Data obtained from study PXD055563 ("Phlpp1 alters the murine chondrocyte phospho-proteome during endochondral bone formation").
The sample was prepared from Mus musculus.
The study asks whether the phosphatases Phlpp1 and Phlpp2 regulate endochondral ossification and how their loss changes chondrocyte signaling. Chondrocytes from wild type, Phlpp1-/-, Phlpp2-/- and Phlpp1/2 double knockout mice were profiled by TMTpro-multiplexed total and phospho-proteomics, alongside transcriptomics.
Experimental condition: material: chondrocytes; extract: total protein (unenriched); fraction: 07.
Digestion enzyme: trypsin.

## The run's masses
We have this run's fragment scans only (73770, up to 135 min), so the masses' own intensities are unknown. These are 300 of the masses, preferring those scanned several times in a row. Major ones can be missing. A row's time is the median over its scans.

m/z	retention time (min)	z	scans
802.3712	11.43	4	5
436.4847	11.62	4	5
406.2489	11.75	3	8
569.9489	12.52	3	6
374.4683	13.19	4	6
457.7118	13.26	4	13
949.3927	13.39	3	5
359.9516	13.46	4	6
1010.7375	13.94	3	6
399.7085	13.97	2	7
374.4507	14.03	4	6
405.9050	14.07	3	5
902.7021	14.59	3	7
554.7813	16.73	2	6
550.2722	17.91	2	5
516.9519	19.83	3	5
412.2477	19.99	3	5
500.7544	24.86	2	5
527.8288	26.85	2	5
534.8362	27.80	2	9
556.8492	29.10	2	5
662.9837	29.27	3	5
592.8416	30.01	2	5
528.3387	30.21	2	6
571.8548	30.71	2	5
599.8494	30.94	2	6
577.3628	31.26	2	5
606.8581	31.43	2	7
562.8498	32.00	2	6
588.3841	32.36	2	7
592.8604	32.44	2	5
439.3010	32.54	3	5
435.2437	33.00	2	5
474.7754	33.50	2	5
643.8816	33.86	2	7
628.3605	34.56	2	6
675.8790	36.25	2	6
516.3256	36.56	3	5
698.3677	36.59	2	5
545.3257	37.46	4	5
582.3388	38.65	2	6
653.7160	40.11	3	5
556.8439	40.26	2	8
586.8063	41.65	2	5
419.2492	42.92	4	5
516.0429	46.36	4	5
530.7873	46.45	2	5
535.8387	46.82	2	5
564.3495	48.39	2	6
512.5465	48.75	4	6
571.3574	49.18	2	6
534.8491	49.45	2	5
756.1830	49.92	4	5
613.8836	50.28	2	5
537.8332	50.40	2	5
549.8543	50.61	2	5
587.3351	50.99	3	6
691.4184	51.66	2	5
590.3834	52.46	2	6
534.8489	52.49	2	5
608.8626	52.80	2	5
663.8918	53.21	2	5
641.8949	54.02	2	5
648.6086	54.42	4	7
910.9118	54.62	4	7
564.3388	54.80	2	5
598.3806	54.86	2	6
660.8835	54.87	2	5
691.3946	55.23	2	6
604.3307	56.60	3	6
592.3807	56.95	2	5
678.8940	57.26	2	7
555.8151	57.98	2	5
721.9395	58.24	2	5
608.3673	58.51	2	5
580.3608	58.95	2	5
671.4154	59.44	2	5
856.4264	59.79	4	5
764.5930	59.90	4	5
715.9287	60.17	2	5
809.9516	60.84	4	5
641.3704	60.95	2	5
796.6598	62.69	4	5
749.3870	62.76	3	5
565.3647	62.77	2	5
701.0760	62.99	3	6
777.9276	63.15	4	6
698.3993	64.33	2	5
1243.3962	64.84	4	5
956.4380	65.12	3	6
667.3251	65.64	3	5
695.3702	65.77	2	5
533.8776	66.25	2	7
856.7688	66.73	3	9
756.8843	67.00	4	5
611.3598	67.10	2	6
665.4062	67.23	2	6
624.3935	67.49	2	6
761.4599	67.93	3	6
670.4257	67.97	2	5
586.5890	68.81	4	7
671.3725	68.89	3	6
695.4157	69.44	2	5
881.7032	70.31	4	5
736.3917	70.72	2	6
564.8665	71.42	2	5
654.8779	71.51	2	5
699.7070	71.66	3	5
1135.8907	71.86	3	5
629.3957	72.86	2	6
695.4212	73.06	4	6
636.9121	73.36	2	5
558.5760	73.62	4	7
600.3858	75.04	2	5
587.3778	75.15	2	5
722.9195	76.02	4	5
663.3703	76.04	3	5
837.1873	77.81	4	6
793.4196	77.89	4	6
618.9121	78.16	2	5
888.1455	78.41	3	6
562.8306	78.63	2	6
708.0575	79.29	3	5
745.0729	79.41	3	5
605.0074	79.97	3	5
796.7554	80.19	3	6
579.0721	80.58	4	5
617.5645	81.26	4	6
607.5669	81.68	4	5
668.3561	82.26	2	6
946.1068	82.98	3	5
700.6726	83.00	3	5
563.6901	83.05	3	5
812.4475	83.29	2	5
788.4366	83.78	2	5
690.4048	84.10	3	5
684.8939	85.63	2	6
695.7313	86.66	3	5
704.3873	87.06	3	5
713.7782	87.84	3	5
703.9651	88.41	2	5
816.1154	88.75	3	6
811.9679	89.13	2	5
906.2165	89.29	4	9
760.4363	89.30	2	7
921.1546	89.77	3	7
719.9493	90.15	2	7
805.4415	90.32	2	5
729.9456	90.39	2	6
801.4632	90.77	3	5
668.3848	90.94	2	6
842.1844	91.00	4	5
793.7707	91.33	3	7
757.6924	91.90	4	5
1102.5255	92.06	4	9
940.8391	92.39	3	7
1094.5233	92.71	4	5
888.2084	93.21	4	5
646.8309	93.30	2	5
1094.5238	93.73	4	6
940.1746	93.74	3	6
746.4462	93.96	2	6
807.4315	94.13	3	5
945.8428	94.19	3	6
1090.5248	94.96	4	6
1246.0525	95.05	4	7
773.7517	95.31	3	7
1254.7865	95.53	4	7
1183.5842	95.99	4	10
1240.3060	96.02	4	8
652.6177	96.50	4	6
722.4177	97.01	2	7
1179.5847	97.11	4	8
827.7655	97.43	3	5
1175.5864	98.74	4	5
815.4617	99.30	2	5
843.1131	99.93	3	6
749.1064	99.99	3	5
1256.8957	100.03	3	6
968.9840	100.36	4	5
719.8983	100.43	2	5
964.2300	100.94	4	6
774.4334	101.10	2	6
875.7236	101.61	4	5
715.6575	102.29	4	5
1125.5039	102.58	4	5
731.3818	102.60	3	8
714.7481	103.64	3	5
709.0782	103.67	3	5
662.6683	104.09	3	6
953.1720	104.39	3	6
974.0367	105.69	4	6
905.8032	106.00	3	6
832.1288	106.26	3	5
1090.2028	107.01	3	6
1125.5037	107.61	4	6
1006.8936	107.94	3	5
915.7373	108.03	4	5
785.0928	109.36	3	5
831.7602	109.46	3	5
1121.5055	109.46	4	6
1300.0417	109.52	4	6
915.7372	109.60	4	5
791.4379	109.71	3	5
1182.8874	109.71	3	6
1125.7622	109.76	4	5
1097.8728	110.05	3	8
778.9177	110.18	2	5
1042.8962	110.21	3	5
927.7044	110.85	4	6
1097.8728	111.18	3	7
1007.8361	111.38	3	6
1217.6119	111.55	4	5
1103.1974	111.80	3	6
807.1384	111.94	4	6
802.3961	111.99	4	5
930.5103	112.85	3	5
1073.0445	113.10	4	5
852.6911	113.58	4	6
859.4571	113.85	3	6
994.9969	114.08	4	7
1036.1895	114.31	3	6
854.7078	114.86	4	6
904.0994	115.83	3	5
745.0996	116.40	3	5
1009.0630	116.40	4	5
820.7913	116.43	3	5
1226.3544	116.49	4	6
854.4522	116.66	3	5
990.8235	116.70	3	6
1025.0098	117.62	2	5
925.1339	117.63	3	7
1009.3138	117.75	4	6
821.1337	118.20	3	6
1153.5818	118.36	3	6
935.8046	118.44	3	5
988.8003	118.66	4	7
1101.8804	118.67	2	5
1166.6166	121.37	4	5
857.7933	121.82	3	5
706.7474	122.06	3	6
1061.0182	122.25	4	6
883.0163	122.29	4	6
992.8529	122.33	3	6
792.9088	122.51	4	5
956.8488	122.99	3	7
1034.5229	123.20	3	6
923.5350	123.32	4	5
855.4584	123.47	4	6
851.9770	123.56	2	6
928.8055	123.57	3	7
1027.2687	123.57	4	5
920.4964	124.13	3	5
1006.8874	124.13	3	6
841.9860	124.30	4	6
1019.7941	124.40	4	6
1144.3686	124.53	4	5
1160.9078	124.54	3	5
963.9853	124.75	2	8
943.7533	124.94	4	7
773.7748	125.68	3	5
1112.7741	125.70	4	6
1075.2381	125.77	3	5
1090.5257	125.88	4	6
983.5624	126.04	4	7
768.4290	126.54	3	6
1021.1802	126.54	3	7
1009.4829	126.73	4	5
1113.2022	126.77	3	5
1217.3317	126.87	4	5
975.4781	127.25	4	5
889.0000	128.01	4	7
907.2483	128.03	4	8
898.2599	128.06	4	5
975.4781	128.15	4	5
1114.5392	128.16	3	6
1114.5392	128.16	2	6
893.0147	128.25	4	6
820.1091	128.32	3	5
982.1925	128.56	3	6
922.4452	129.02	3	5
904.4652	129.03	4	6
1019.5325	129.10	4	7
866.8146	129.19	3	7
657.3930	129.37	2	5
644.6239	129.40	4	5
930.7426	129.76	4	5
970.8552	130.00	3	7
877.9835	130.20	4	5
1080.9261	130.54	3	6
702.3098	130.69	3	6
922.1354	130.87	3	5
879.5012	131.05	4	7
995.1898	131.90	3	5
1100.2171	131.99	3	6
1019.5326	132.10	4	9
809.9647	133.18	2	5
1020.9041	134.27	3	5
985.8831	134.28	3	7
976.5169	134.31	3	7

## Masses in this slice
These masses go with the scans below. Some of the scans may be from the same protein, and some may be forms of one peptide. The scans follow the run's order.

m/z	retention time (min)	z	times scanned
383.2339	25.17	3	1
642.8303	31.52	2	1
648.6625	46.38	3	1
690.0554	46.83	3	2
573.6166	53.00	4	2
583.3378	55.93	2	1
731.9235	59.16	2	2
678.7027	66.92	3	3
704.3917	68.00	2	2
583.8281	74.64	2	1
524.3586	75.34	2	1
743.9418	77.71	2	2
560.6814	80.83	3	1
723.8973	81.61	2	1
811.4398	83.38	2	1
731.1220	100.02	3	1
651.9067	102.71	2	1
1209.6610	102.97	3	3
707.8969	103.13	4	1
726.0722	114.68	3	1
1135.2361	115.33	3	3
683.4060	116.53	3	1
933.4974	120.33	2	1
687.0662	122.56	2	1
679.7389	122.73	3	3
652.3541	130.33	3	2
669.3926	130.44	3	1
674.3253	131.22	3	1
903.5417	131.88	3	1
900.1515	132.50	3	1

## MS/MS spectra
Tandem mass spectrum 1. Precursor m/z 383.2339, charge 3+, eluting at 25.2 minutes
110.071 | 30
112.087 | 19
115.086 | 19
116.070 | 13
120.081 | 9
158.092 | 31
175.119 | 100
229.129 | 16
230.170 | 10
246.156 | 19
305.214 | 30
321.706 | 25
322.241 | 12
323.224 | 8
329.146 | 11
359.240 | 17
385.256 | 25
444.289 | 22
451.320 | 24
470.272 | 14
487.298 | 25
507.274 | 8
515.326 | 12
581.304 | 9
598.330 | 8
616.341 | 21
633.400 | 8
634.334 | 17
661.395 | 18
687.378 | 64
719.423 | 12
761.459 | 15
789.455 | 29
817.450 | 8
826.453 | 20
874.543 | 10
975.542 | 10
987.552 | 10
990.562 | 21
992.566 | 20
Ranked matches:
1) [+304.2071]-RAEQLAR [high, 99%]
Source protein: Vacuolar protein sorting-associated protein 16 homolog (Vps16, Q920Q4) (or a close relative)
Assigned peaks:
112.087	R-NH3 immonium
158.092	y1-NH3
175.119	y1
229.129	y2-NH3
246.156	y2
305.214	tag ion
329.146	int. AEQ
359.240	y3
470.272	y4-NH3
487.298	y4
515.326	b2-NH3
598.330	y5-H2O
616.341	y5
633.400	a3
661.395	b3
687.378	y6
761.459	a4
789.455	b4

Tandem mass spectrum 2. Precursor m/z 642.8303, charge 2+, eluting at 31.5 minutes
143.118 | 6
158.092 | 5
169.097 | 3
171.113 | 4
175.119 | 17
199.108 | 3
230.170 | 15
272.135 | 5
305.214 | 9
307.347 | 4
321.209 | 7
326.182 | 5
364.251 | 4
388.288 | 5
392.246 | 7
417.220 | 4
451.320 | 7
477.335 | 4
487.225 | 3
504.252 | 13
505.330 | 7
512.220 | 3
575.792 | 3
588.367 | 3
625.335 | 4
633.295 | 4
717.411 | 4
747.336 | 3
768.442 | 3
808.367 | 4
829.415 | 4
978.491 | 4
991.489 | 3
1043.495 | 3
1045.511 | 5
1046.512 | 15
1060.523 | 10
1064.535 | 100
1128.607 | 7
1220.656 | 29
Ranked matches:
1) [+304.2071]-SLM[+15.9949]ESGANR [high, 99%]
Source protein: EH domain binding protein 1-like 1 (Ehbp1l1, E9QP49)
Assigned peaks:
158.092	y1-NH3
175.119	y1
272.135	y2-NH3
305.214	tag ion
364.251	a1
392.246	b1
417.220	y4
477.335	a2
487.225	y5-NH3
504.252	y5
505.330	b2
588.367	b3-CH4SO
633.295	y6
717.411	b4-CH4SO
829.415	y8-CH4SO
978.491	b7-H2O

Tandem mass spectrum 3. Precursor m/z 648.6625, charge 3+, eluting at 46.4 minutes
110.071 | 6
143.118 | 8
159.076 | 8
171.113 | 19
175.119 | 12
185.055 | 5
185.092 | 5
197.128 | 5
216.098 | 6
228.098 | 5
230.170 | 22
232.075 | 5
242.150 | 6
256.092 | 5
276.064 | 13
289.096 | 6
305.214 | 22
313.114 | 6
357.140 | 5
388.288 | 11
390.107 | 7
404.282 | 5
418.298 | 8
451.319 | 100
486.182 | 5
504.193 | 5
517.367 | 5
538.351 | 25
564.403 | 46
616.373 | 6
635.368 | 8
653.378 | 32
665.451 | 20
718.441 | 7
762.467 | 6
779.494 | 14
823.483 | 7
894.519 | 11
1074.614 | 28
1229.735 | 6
Ranked matches:
1) TGSEEVTSQTTGIDSK[+304.2071] [fairly high, 90%]
Source protein: Uncharacterized protein (1810009N02Rik, Q9D927)
Assigned peaks:
159.076	b2
228.098	b3-H2O
305.214	tag ion
357.140	b4-H2O
451.319	y1
486.182	b5-H2O
504.193	b5
538.351	y2
635.368	y3-H2O
653.378	y3
823.483	y5

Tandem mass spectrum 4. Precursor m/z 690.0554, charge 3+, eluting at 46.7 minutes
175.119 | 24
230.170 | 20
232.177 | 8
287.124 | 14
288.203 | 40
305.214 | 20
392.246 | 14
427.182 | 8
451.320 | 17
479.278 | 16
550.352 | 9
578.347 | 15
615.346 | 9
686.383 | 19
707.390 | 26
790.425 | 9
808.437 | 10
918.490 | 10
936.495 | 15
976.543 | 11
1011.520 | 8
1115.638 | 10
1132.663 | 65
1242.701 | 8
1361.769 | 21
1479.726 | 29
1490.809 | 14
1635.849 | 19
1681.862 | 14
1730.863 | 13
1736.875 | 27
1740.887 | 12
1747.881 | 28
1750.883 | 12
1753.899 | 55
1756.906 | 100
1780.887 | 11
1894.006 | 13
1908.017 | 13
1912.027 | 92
Ranked matches:
1) [+304.2071]-SSVETQPAEEVRK[+304.2071] [high, 99%]
Source protein: Band 4.1-like protein 2 (Epb41l2, O70318)
Assigned peaks:
305.214	tag ion
392.246	b1
427.182	int. PAEE
451.320	y1
479.278	b2
550.352	a3
578.347	b3
707.390	b4
790.425	b5-H2O
808.437	b5
918.490	b6-H2O
936.495	b6
1115.638	y7-NH3
1132.663	y7
1242.701	y8-H2O
1361.769	y9
1490.809	y10

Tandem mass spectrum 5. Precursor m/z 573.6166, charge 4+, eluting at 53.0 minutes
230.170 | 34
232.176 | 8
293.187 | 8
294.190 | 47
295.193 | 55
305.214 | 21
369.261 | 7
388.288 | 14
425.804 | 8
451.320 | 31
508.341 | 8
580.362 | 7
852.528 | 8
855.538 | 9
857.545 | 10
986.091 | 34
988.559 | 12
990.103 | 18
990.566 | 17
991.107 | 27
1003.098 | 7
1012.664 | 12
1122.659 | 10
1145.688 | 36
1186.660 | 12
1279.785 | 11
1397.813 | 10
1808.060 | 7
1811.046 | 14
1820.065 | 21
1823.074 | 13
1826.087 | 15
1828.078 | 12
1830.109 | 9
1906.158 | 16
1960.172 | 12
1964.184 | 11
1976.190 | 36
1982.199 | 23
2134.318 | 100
Ranked matches:
1) [+304.2071]-K[+304.2071]LVNTDK[+304.2071]EK[+304.2071] [fairly high, 90%]
Source protein: SEC24 homolog D, COPII coat complex component (Sec24d, Q6NXL1)
Assigned peaks:
305.214	tag ion
369.261	b1²⁺
425.804	b2²⁺
451.320	y1
580.362	y2
1012.664	y3
1279.785	b6

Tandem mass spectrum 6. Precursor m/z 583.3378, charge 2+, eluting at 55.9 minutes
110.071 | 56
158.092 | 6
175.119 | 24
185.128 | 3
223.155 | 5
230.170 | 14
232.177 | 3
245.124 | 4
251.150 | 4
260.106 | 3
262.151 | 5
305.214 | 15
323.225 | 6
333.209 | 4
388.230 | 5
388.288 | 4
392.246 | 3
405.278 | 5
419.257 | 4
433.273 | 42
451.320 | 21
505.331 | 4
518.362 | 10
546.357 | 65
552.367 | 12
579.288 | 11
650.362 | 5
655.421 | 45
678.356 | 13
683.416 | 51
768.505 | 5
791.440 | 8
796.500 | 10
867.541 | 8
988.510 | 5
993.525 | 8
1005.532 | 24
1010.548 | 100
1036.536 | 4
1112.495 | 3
Ranked matches:
1) [+304.2071]-NC[+57.0215]VLLSR [fairly high, 90%]
Source protein: SEC24 homolog D, COPII coat complex component (Sec24d, Q6NXL1)
Assigned peaks:
158.092	y1-NH3
175.119	y1
245.124	y2-NH3
262.151	y2
305.214	tag ion
419.257	b1
579.288	b2
650.362	a3
678.356	b3
791.440	b4

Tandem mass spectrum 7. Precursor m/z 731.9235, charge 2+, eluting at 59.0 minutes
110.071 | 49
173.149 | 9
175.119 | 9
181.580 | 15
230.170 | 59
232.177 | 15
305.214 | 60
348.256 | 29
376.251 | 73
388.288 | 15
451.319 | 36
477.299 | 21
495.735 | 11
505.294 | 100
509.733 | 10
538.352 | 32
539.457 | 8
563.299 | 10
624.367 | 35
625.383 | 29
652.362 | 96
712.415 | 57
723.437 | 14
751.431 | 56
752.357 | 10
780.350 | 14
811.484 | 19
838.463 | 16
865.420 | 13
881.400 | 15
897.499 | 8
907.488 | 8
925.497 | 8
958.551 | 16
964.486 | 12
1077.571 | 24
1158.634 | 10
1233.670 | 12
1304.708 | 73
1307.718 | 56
Ranked matches:
1) [+304.2071]-AEFVSSSK[+304.2071] [high, 99%]
Source protein: Leucine zipper transcription factor-like protein 1 (Lztfl1, Q9JHQ5)
Assigned peaks:
305.214	tag ion
348.256	a1
376.251	b1
451.319	y1
477.299	a2
505.294	b2
538.352	y2
624.367	a3
625.383	y3
652.362	b3
712.415	y4
723.437	a4
751.431	b4
811.484	y5
838.463	b5
897.499	a6
907.488	b6-H2O
925.497	b6
958.551	y6
Likely co-fragmented peptide: [+304.2071]-EEGC[+57.0215]THVIVTTAC[+57.0215]GSLR, 3+, precursor 732.04. Ions: y1 175.119, b2 563.299, b4 780.350, y8 865.420, b5 881.400, y9 964.486, y10 1077.571

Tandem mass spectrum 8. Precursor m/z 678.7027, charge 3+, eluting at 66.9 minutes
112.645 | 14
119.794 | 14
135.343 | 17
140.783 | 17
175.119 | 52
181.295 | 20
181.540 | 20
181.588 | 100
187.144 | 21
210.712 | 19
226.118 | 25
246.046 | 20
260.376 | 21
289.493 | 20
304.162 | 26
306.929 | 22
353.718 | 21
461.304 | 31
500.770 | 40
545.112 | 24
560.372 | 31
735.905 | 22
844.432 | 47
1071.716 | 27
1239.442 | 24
Ranked matches:
1) [+304.2071]-EASTLIDRPAPQFER [fairly high, 85%]
2) something else [very low, 15%]
Source protein: Band 4.1-like protein 2 (Epb41l2, O70318)
Assigned peaks:
175.119	y1
226.118	y3²⁺
304.162	y2
500.770	y8²⁺
844.432	y7

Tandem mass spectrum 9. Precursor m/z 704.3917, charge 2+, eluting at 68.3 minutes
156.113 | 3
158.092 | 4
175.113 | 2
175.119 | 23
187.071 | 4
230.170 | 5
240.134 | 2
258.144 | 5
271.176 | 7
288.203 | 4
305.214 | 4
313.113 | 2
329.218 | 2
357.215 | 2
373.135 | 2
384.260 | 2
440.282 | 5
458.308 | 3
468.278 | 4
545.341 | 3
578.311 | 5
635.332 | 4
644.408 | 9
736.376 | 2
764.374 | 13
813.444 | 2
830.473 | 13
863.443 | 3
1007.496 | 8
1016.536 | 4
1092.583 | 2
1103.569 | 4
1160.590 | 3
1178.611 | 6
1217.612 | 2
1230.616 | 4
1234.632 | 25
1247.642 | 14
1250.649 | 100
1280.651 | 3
Ranked matches:
1) [+304.2071]-SGEGEVSGLLR [high, 99%]
Source protein: Transcription intermediary factor 1-beta (Trim28, Q62318)
Assigned peaks:
158.092	y1-NH3
175.119	y1
240.134	int. SGL-H2O
258.144	int. SGL
271.176	y2-NH3
288.203	y2
305.214	tag ion
357.215	int. VSGL
373.135	int. GEGE
384.260	y3-NH3
458.308	y4
545.341	y5
578.311	b3
635.332	b4
644.408	y6
736.376	a5
764.374	b5
813.444	y8-NH3
830.473	y8
863.443	b6
1007.496	b8
1016.536	y10

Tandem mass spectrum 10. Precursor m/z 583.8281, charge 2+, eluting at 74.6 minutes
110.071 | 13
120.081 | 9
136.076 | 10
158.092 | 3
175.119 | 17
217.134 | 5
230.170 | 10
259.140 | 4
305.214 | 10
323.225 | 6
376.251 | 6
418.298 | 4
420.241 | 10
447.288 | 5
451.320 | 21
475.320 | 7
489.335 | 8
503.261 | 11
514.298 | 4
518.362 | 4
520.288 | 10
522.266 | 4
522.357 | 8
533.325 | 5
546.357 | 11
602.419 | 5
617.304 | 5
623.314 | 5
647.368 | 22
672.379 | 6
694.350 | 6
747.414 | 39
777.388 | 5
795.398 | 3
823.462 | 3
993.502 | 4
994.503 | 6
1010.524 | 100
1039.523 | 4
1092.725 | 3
Ranked matches:
1) [+304.2071]-DLNPFTR [fairly high, 95%]
Source protein: Threonylcarbamoyl-AMP synthase (Yrdc, Q3U5F4)
Assigned peaks:
120.081	F immonium
158.092	y1-NH3
175.119	y1
259.140	y2-NH3
305.214	tag ion
420.241	b1
503.261	y4-NH3
520.288	y4
533.325	b2
617.304	y5-NH3
647.368	b3
747.414	y6

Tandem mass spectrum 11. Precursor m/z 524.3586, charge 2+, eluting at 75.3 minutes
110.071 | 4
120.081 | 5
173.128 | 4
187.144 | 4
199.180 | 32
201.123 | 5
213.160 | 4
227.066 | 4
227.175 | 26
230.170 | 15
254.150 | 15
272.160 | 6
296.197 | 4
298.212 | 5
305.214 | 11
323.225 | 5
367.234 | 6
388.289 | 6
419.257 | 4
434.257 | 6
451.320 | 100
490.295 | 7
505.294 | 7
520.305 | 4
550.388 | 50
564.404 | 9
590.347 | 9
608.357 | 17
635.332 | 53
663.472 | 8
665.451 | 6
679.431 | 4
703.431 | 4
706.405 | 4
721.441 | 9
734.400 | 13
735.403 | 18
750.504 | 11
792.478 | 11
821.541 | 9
Ranked matches:
1) LLASLVK[+304.2071] [high, 99%]
Source protein: Transcription intermediary factor 1-beta (Trim28, Q62318)
Assigned peaks:
173.128	int. SL-CO
199.180	a2
201.123	int. SL
213.160	int. LV
227.175	b2
254.150	int. LAS-H2O
272.160	int. LAS
298.212	b3
305.214	tag ion
367.234	b4-H2O
451.320	y1
550.388	y2
663.472	y3
750.504	y4
821.541	y5

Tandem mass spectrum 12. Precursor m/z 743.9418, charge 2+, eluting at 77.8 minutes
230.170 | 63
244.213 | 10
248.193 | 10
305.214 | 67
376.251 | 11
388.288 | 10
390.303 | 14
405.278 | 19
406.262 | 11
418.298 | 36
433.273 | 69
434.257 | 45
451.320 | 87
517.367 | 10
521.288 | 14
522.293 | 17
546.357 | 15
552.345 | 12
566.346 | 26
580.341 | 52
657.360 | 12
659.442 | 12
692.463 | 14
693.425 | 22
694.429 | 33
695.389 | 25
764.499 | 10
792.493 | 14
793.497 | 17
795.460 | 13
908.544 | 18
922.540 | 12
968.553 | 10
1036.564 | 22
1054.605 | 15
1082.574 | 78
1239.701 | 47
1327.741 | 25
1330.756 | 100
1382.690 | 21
Ranked matches:
1) [+304.2071]-QFLVEDK[+304.2071] [high, 99%]
Source protein: SEC24 homolog D, COPII coat complex component (Sec24d, Q6NXL1)
Assigned peaks:
305.214	tag ion
405.278	a1
433.273	b1
451.320	y1
552.345	a2
566.346	y2
580.341	b2
693.425	b3
695.389	y3
764.499	a4
792.493	b4
1036.564	b6
1054.605	y6

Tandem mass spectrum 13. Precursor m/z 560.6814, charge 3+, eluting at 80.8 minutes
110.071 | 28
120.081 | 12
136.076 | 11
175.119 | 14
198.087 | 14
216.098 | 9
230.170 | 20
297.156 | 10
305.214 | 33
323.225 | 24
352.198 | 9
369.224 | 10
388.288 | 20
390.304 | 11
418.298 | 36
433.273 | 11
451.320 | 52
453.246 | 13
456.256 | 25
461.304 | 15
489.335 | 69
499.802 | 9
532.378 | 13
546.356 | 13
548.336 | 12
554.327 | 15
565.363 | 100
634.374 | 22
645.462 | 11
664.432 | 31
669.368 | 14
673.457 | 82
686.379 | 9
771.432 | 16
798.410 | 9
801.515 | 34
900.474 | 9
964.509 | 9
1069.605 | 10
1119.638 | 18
Ranked matches:
1) [+304.2071]-LAALQNTVNK[+304.2071] [high, 99%]
Source protein: Fibulin-7 (Fbln7, Q501P1)
Assigned peaks:
198.087	int. NT-H2O
216.098	int. NT
305.214	tag ion
390.304	a1
418.298	b1
451.320	y1
489.335	b2
532.378	a3
548.336	y2-NH3
565.363	y2
645.462	a4
664.432	y3
673.457	b4
801.515	b5

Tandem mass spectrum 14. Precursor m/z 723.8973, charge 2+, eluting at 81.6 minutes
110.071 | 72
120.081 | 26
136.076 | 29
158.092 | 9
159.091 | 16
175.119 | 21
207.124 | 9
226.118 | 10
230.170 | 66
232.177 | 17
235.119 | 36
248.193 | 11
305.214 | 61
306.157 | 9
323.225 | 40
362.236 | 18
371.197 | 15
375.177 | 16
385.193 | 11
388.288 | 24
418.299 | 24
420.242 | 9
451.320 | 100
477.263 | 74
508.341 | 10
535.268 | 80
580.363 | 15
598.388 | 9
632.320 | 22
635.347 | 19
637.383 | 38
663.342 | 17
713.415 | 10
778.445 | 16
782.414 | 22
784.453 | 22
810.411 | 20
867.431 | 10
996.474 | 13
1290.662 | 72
Ranked matches:
1) [+304.2071]-GDWFGEK[+304.2071] [high, 99%]
Source protein: cGMP-dependent protein kinase 1 (Prkg1, P0C605)
Assigned peaks:
120.081	F immonium
159.091	W immonium
305.214	tag ion
362.236	b1
451.320	y1
477.263	b2
580.363	y2
635.347	a3
637.383	y3
663.342	b3
782.414	a4
784.453	y4
810.411	b4
867.431	b5
996.474	b6

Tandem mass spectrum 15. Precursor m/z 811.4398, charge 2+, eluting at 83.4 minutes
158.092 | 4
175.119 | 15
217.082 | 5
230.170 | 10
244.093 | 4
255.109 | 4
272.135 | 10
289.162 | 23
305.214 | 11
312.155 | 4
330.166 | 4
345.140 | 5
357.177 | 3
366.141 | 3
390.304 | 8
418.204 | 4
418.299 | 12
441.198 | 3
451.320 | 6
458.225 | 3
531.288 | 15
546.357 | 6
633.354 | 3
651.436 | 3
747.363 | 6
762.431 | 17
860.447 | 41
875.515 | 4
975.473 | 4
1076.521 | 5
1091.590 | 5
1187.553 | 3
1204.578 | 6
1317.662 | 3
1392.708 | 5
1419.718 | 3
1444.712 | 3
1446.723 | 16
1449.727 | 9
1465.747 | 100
Ranked matches:
1) [+304.2071]-LQTDISELENR [high, 99%]
Source protein: Leucine zipper transcription factor-like protein 1 (Lztfl1, Q9JHQ5)
Assigned peaks:
158.092	y1-NH3
175.119	y1
217.082	int. TD
244.093	int. EN
272.135	y2-NH3
289.162	y2
305.214	tag ion
312.155	int. TDI-H2O
330.166	int. TDI
345.140	int. QTD
357.177	int. LEN
390.304	a1
418.204	y3
418.299	b1
458.225	int. QTDI
531.288	y4
546.357	b2
747.363	y6
762.431	b4
860.447	y7
875.515	b5
975.473	y8
1076.521	y9
1091.590	b7
1187.553	y10-NH3
1204.578	y10

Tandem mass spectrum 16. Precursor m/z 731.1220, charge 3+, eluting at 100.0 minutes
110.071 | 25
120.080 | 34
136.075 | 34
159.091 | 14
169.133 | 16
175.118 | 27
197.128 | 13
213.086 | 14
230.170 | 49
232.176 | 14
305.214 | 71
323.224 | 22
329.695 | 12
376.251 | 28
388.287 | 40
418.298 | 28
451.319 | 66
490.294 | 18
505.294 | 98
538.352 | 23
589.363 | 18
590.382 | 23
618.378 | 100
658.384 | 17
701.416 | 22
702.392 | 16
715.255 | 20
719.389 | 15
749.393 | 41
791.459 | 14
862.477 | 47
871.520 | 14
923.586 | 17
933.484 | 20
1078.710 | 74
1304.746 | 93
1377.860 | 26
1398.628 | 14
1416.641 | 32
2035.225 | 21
Ranked matches:
1) [+304.2071]-K[+304.2071]LLDIEGLYSK[+304.2071] [fairly high, 95%]
Source protein: MKIAA0225 protein (Nup205, Q6ZQG1)
Assigned peaks:
136.075	Y immonium
305.214	tag ion
451.319	y1
538.352	y2
701.416	y3
871.520	y5
1078.710	b4
1377.860	b7

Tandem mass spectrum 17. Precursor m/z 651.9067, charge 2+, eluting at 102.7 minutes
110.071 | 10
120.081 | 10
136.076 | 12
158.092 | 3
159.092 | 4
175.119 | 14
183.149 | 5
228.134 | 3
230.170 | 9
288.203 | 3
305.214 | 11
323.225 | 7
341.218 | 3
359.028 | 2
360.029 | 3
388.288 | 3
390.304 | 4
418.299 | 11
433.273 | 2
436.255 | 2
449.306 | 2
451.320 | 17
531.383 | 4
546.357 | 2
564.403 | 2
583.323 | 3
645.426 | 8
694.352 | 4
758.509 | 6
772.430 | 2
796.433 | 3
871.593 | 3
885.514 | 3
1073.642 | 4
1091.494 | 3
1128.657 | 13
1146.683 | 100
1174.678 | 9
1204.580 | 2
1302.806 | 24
Ranked matches:
1) [+304.2071]-LINLLQER [high, 99%]
Source protein: Cytospin-B (Specc1, Q5SXY1)
Assigned peaks:
158.092	y1-NH3
175.119	y1
305.214	tag ion
390.304	a1
418.299	b1
531.383	b2
645.426	b3
758.509	b4
772.430	y6
871.593	b5
885.514	y7
1302.806	precursor

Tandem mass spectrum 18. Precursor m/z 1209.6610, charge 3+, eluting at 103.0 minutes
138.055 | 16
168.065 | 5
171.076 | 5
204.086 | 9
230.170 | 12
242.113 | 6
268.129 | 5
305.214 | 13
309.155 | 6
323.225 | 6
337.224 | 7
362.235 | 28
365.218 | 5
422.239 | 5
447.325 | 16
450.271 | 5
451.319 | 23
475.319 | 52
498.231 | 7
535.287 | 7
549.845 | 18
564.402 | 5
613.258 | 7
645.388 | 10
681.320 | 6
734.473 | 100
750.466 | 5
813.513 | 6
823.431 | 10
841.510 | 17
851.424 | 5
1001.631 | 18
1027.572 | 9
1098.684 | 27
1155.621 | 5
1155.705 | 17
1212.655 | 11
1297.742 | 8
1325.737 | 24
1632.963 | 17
Ranked matches: no reliable match

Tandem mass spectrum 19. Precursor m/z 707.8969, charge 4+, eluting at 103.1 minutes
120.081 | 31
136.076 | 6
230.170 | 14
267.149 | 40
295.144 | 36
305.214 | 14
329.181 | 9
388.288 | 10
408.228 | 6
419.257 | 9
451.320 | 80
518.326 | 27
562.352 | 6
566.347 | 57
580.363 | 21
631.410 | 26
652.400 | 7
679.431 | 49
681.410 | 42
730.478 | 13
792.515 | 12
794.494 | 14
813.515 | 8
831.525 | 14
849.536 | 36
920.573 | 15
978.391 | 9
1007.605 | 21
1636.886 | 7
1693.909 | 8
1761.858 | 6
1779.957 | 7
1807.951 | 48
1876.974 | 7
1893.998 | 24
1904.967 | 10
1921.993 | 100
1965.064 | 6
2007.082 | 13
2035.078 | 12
Ranked matches:
1) [+304.2071]-NVLVTLYERDEGNNLLTEK[+304.2071] [high, 99%]
Source protein: SPARC (Sparc, P07214)
Assigned peaks:
136.076	Y immonium
305.214	tag ion
419.257	b1
451.320	y1
518.326	b2
562.352	y2-H2O
580.363	y2
631.410	b3
681.410	y3
730.478	b4
794.494	y4
813.515	b5-H2O
831.525	b5
1636.886	b11
1693.909	b12
1779.957	a13
1807.951	b13
1893.998	a14
1904.967	b14-NH3
1921.993	b14
2007.082	a15
2035.078	b15

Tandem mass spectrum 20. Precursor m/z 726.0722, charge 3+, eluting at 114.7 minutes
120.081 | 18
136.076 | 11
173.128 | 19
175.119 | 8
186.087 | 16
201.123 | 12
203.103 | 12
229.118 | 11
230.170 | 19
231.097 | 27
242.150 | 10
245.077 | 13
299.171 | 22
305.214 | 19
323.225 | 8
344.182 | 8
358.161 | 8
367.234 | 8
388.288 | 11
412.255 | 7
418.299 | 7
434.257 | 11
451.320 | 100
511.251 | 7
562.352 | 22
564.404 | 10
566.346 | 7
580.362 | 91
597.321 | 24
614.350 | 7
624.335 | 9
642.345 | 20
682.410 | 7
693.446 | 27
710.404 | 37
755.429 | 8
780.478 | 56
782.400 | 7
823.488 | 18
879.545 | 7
Ranked matches:
1) TELQGLIGQLDEVSLEK[+304.2071] [high, 99%]
Source protein: BAG family molecular chaperone regulator 5 (Bag5, Q8CI32)
Assigned peaks:
173.128	int. SL-CO
186.087	int. QG
201.123	int. SL
203.103	a2
229.118	int. LD
231.097	b2
242.150	int. LQ
245.077	int. DE
299.171	int. LQG
305.214	tag ion
344.182	b3
358.161	int. LDE
412.255	int. LQGL
451.320	y1
511.251	b5-H2O
562.352	y2-H2O
580.362	y2
614.350	a6
624.335	b6-H2O
642.345	b6
693.446	y3
755.429	b7
780.478	y4
879.545	y5

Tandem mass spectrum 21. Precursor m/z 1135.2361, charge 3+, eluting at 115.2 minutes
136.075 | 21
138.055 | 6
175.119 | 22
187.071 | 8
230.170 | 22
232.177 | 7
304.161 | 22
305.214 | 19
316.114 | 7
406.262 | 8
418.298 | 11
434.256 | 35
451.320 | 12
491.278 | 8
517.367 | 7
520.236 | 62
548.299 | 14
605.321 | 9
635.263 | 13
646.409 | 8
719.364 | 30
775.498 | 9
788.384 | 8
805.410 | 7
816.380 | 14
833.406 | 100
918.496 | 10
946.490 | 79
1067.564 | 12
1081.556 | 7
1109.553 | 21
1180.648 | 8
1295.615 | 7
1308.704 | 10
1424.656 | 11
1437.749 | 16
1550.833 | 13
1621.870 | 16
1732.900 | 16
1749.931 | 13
Ranked matches:
1) [+304.2071]-EGGGNNLYGEEMVQALEQLK[+304.2071]DSEER [high, 99%]
Source protein: Glutathione synthetase (Gss, P51855)
Assigned peaks:
136.075	Y immonium
175.119	y1
187.071	int. GE
304.161	y2
305.214	tag ion
316.114	int. GEE
406.262	a1
434.256	b1
491.278	b2
520.236	y4
548.299	b3
605.321	b4
635.263	y5
719.364	b5
805.410	a6
816.380	b6-NH3
833.406	b6
918.496	a7
946.490	b7
1067.564	y6
1081.556	a8
1109.553	b8
1180.648	y7
1295.615	b10
1308.704	y8
1424.656	b11
1437.749	y9
1550.833	y10
1621.870	y11
1732.900	y12-NH3
1749.931	y12

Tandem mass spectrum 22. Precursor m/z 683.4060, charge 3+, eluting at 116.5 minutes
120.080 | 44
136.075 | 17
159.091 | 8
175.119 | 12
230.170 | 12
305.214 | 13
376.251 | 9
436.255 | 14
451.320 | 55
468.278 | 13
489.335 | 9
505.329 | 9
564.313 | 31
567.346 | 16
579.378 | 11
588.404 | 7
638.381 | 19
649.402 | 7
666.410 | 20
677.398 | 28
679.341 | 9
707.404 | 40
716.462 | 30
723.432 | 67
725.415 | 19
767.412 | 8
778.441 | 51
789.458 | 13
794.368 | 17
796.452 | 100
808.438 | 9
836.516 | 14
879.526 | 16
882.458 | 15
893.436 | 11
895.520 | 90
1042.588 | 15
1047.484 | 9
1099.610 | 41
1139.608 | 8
Ranked matches:
1) [+304.2071]-YVASAVFGLIGSQK[+304.2071] [high, 99%]
Source protein: WD repeat-containing protein 3 (Wdr3, Q8BHB4)
Assigned peaks:
120.080	F immonium
136.075	Y immonium
305.214	tag ion
451.320	y1
468.278	b1
567.346	b2
579.378	y2
638.381	b3
666.410	y3
677.398	precursor-H2O³⁺
707.404	b4-H2O
723.432	y4
725.415	b4
778.441	b5-H2O
796.452	b5
836.516	y5
895.520	b6
1042.588	b7
1099.610	b8

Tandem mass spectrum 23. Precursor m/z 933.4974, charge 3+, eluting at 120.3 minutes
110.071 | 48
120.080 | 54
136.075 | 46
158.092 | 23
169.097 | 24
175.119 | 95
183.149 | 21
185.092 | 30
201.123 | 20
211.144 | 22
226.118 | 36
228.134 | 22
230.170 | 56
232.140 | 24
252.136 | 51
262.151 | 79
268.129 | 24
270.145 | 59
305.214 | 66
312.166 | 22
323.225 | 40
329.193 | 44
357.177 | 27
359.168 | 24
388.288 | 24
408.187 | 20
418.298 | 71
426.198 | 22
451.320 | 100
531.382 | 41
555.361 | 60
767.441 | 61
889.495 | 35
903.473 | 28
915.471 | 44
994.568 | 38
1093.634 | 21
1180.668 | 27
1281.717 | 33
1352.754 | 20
Ranked matches:
1) [+304.2071]-LVQEDPETPTIVIGADTVVAVDGR [low, 50%]
2) [+304.2071]-VLQQYRALGWMGSTGAALMRER [very low, 15%]
3) something else [very low, 35%]
Different peptides fit this precursor.
Source protein: Uncharacterized protein (1810009N02Rik, Q9D927), if the peptide is right
Assigned peaks, taking the likeliest candidate:
158.092	y1-NH3
175.119	y1
232.140	y2
305.214	tag ion
418.298	b1
889.495	b5

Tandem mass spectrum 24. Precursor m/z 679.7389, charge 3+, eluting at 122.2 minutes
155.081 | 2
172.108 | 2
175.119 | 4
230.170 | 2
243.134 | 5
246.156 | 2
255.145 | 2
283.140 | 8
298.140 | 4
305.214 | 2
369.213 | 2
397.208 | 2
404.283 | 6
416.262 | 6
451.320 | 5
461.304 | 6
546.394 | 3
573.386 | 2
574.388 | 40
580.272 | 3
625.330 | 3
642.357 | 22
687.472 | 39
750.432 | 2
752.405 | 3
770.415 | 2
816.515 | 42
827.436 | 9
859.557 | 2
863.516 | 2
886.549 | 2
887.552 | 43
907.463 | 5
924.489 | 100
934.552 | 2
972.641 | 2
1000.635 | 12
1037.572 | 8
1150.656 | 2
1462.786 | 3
Ranked matches:
1) [+304.2071]-VGLLEALLPGQPEAVAR [high, 99%]
Source protein: Glutathione synthetase (Gss, P51855)
Assigned peaks:
155.081	int. PG
175.119	y1
243.134	int. LE
246.156	y2
283.140	int. PGQ
298.140	int. PEA
305.214	tag ion
397.208	int. PEAV
404.283	b1
416.262	y4
461.304	b2
546.394	a3
574.388	b3
580.272	int. PGQPEA
625.330	y6-NH3
642.357	y6
687.472	b4
752.405	y7-H2O
770.415	y7
816.515	b5
827.436	y8
859.557	a6
887.552	b6
907.463	y9-NH3
924.489	y9
972.641	a7
1000.635	b7
1037.572	y10
1150.656	y11

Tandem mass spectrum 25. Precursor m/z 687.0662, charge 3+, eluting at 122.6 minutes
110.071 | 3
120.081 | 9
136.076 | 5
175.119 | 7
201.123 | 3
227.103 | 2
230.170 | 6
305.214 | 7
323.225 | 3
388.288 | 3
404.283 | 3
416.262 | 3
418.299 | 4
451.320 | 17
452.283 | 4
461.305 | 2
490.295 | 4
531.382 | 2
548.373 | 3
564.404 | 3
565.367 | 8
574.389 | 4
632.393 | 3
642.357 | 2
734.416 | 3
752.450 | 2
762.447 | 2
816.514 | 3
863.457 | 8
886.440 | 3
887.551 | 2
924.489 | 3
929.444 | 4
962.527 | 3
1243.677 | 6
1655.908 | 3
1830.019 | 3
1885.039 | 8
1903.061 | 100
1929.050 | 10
Ranked matches: none found

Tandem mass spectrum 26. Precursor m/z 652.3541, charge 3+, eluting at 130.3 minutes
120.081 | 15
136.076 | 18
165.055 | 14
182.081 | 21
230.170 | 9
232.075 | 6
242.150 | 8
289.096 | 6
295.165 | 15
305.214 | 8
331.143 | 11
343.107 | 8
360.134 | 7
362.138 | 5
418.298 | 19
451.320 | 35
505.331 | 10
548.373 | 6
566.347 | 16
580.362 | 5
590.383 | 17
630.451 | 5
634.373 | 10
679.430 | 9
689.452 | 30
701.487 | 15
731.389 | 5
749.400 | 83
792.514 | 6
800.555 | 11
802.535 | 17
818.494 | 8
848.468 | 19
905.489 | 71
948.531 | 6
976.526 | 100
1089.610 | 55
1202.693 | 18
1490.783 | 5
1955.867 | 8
Ranked matches:
1) [+304.2071]-LSEDVGALIQC[+57.0215]AVLY [high, 99%]
Source protein: SEC24 homolog D, COPII coat complex component (Sec24d, Q6NXL1)
Assigned peaks:
136.076	Y immonium
182.081	y1
232.075	int. C[+57.0215]A
242.150	int. IQ
289.096	int. QC[+57.0215]
295.165	y2
305.214	tag ion
331.143	int. C[+57.0215]AV
360.134	int. QC[+57.0215]A
418.298	b1
505.331	b2
634.373	b3
731.389	b4-H2O
749.400	b4
848.468	b5
905.489	b6
948.531	a7
976.526	b7
1089.610	b8
1202.693	b9
1490.783	b11

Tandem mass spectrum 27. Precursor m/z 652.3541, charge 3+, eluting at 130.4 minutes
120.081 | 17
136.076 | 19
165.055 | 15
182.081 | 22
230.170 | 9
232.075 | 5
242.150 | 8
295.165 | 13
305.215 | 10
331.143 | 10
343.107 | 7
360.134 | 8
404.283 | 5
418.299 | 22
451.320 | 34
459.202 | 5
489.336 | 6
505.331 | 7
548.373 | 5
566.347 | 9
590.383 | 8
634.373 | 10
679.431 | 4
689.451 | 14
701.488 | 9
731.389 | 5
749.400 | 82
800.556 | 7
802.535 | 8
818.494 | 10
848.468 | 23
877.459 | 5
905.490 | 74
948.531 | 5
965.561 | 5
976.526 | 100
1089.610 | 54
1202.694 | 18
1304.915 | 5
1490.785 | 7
Same precursor as scan 26 and at about the same time. The peaks in common include scan 26's b5, b6, b7, b8, b9, b11, y1 and y2.
Ranked matches:
1) [+304.2071]-LSEDVGALIQC[+57.0215]AVLY [high, 99%]
Source protein: SEC24 homolog D, COPII coat complex component (Sec24d, Q6NXL1)
Assigned peaks:
136.076	Y immonium
182.081	y1
232.075	int. C[+57.0215]A
242.150	int. IQ
295.165	y2
305.215	tag ion
331.143	int. C[+57.0215]AV
360.134	int. QC[+57.0215]A
418.299	b1
459.202	int. QC[+57.0215]AV
505.331	b2
634.373	b3
731.389	b4-H2O
749.400	b4
848.468	b5
905.490	b6
948.531	a7
976.526	b7
1089.610	b8
1202.694	b9
1490.785	b11

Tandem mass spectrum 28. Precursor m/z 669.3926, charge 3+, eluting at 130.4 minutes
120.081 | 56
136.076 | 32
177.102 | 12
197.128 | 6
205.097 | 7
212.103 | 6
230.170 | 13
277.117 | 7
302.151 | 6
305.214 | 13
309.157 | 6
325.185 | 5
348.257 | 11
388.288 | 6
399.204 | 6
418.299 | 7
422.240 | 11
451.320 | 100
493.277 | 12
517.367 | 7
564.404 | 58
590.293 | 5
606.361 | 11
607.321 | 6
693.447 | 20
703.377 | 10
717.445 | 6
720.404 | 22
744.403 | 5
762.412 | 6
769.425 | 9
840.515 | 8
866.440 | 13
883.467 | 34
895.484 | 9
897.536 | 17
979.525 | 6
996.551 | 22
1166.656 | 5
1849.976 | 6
Ranked matches:
1) NPPNLALYLLGFELK[+304.2071] [high, 98%]
Source protein: MKIAA0225 protein (Nup205, Q6ZQG1)
Assigned peaks:
120.081	F immonium
136.076	Y immonium
177.102	int. GF-CO
205.097	int. GF
212.103	b2
277.117	int. FE
305.214	tag ion
309.157	b3
325.185	int. PNL
422.240	int. PPNL
451.320	y1
493.277	int. PPNLA
564.404	y2
590.293	b6-NH3
606.361	int. PPNLAL
607.321	b6
693.447	y3
703.377	b7-NH3
720.404	b7
840.515	y4
866.440	b8-NH3
883.467	b8
897.536	y5
979.525	b9-NH3
996.551	b9
1166.656	b11

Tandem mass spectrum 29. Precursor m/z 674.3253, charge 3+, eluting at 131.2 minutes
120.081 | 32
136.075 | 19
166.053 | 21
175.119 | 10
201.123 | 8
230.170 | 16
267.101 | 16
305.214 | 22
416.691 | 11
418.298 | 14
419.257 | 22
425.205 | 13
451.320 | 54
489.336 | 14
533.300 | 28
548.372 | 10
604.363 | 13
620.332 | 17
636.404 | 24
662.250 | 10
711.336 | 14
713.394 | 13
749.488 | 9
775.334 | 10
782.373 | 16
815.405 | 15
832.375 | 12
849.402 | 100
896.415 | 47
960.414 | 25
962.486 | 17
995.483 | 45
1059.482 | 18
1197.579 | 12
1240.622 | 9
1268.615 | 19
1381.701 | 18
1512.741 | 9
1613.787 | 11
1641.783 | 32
Ranked matches: no reliable match

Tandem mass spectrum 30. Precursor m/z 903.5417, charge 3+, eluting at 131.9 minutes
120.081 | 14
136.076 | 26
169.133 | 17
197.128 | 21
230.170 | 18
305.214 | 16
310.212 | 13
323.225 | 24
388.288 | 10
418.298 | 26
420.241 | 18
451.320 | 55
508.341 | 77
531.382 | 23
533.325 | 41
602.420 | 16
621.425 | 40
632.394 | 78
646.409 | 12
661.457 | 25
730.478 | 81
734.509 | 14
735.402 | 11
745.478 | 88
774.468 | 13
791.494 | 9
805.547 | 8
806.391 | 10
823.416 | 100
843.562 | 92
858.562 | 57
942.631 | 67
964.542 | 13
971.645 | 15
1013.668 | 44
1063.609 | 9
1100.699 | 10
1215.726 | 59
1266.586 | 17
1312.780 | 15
Ranked matches:
1) [+304.2071]-LIAQIVASDPVLYSEAILGK[+304.2071] [high, 99%]
Source protein: Ubiquitin thioesterase OTU1 (Yod1, Q8CB27)
Assigned peaks:
136.076	Y immonium
169.133	int. PV-CO
197.128	int. PV
305.214	tag ion
310.212	int. PVL
418.298	b1
451.320	y1
508.341	y2
531.382	b2
602.420	b3
621.425	y3
730.478	b4
734.509	y4
805.547	y5
843.562	b5
942.631	b6
1013.668	b7
1100.699	b8
1215.726	b9
1312.780	b10

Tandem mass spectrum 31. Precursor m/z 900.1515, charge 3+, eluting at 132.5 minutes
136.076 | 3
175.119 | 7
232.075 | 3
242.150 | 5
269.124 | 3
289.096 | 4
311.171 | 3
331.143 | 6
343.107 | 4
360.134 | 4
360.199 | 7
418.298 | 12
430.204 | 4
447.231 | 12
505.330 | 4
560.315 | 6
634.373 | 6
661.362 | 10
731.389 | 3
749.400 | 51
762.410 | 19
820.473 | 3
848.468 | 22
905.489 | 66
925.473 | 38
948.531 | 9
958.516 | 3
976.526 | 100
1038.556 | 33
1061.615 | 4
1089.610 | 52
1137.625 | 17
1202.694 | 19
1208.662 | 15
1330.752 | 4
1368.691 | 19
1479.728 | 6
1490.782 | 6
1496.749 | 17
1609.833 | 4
Compared with scan 26, the neutral mass is about 743.39 Da heavier. Recurring here: scan 26's b3, b4, b5, b6, b7, b8, b9 and b11. Moved by the same mass: scan 26's y1 to 925.473 (y8 here), y2 to 1038.556 (y9 here).
Ranked matches:
1) [+304.2071]-LSEDVGALIQC[+57.0215]AVLYTTISGQR [high, 99%]
Source protein: SEC24 homolog D, COPII coat complex component (Sec24d, Q6NXL1)
Assigned peaks:
136.076	Y immonium
175.119	y1
232.075	int. C[+57.0215]A
242.150	int. IQ
289.096	int. QC[+57.0215]
331.143	int. C[+57.0215]AV
360.134	int. QC[+57.0215]A
360.199	y3
418.298	b1
430.204	y4-NH3
447.231	y4
505.330	b2
560.315	y5
634.373	b3
661.362	y6
731.389	b4-H2O
749.400	b4
762.410	y7
820.473	a5
848.468	b5
905.489	b6
925.473	y8
948.531	a7
958.516	b7-H2O
976.526	b7
1038.556	y9
1061.615	a8
1089.610	b8
1137.625	y10
1202.694	b9
1208.662	y11
1330.752	b10
1368.691	y12
1479.728	y13-NH3
1490.782	b11
1496.749	y13
1609.833	y14

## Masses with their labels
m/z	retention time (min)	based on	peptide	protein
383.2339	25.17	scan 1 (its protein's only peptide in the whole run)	[+304.2071]-RAEQLAR	Vps16 (or a close relative) (rests on one peptide)
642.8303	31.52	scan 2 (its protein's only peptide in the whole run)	[+304.2071]-SLM[+15.9949]ESGANR	Ehbp1l1 (rests on one peptide)
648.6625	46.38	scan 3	TGSEEVTSQTTGIDSK[+304.2071]	Uncharacterized protein (Q9D927)
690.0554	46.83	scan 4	[+304.2071]-SSVETQPAEEVRK[+304.2071]	Epb41l2
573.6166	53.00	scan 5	[+304.2071]-K[+304.2071]LVNTDK[+304.2071]EK[+304.2071]	Sec24d
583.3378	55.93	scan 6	[+304.2071]-NC[+57.0215]VLLSR	Sec24d
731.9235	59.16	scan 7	[+304.2071]-AEFVSSSK[+304.2071]	Lztfl1
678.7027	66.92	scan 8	[+304.2071]-EASTLIDRPAPQFER	Epb41l2
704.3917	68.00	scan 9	[+304.2071]-SGEGEVSGLLR	Trim28
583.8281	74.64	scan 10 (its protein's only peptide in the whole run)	[+304.2071]-DLNPFTR	Yrdc (rests on one peptide)
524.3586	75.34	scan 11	LLASLVK[+304.2071]	Trim28
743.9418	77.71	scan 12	[+304.2071]-QFLVEDK[+304.2071]	Sec24d
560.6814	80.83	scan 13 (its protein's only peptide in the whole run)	[+304.2071]-LAALQNTVNK[+304.2071]	Fbln7 (rests on one peptide)
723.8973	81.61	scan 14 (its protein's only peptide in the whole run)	[+304.2071]-GDWFGEK[+304.2071]	Prkg1 (rests on one peptide)
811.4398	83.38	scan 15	[+304.2071]-LQTDISELENR	Lztfl1
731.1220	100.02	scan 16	[+304.2071]-K[+304.2071]LLDIEGLYSK[+304.2071]	Nup205
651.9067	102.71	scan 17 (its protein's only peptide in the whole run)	[+304.2071]-LINLLQER	Specc1 (rests on one peptide)
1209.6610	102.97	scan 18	unlabelled	-
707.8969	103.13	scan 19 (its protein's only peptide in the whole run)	[+304.2071]-NVLVTLYERDEGNNLLTEK[+304.2071]	Sparc (rests on one peptide)
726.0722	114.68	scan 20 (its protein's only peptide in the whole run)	TELQGLIGQLDEVSLEK[+304.2071]	Bag5 (rests on one peptide)
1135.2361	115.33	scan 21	[+304.2071]-EGGGNNLYGEEMVQALEQLK[+304.2071]DSEER	Gss
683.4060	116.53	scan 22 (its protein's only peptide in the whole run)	[+304.2071]-YVASAVFGLIGSQK[+304.2071]	Wdr3 (rests on one peptide)
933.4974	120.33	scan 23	[+304.2071]-LVQEDPETPTIVIGADTVVAVDGR (uncertain)	Uncharacterized protein (Q9D927), if the peptide is right
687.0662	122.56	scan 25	unlabelled	-
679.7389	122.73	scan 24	[+304.2071]-VGLLEALLPGQPEAVAR	Gss
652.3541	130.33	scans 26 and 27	[+304.2071]-LSEDVGALIQC[+57.0215]AVLY	Sec24d
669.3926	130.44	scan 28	NPPNLALYLLGFELK[+304.2071]	Nup205
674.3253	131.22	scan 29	unlabelled	-
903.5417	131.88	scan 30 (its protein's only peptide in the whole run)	[+304.2071]-LIAQIVASDPVLYSEAILGK[+304.2071]	Yod1 (rests on one peptide)
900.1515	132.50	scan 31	[+304.2071]-LSEDVGALIQC[+57.0215]AVLYTTISGQR	Sec24d

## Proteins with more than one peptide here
- Scans 4 and 8: 2 peptides of Band 4.1-like protein 2 (Epb41l2, O70318). These scans cover residues 152-164 and 520-534 of its 988 residues.
- Scans 5, 6, 12, 26, 27 and 31: 5 peptides of SEC24 homolog D, COPII coat complex component (Sec24d, Q6NXL1). These scans cover residues 600-608, 737-758, 852-858 and 1002-1008 of its 1032 residues.
- Scans 7 and 15: 2 peptides of Leucine zipper transcription factor-like protein 1 (Lztfl1, Q9JHQ5). These scans cover residues 98-108 and 120-127 of its 299 residues.
- Scans 9 and 11: 2 peptides of Transcription intermediary factor 1-beta (Trim28, Q62318). These scans cover residues 256-262 and 473-483 of its 834 residues.
- Scans 16 and 28: 2 peptides of MKIAA0225 protein (Nup205, Q6ZQG1). These scans cover residues 1057-1071 and 2033-2043 of its 2067 residues.
- Scans 21 and 24: 2 peptides of Glutathione synthetase (Gss, P51855). These scans cover residues 314-330 and 368-392 of its 474 residues.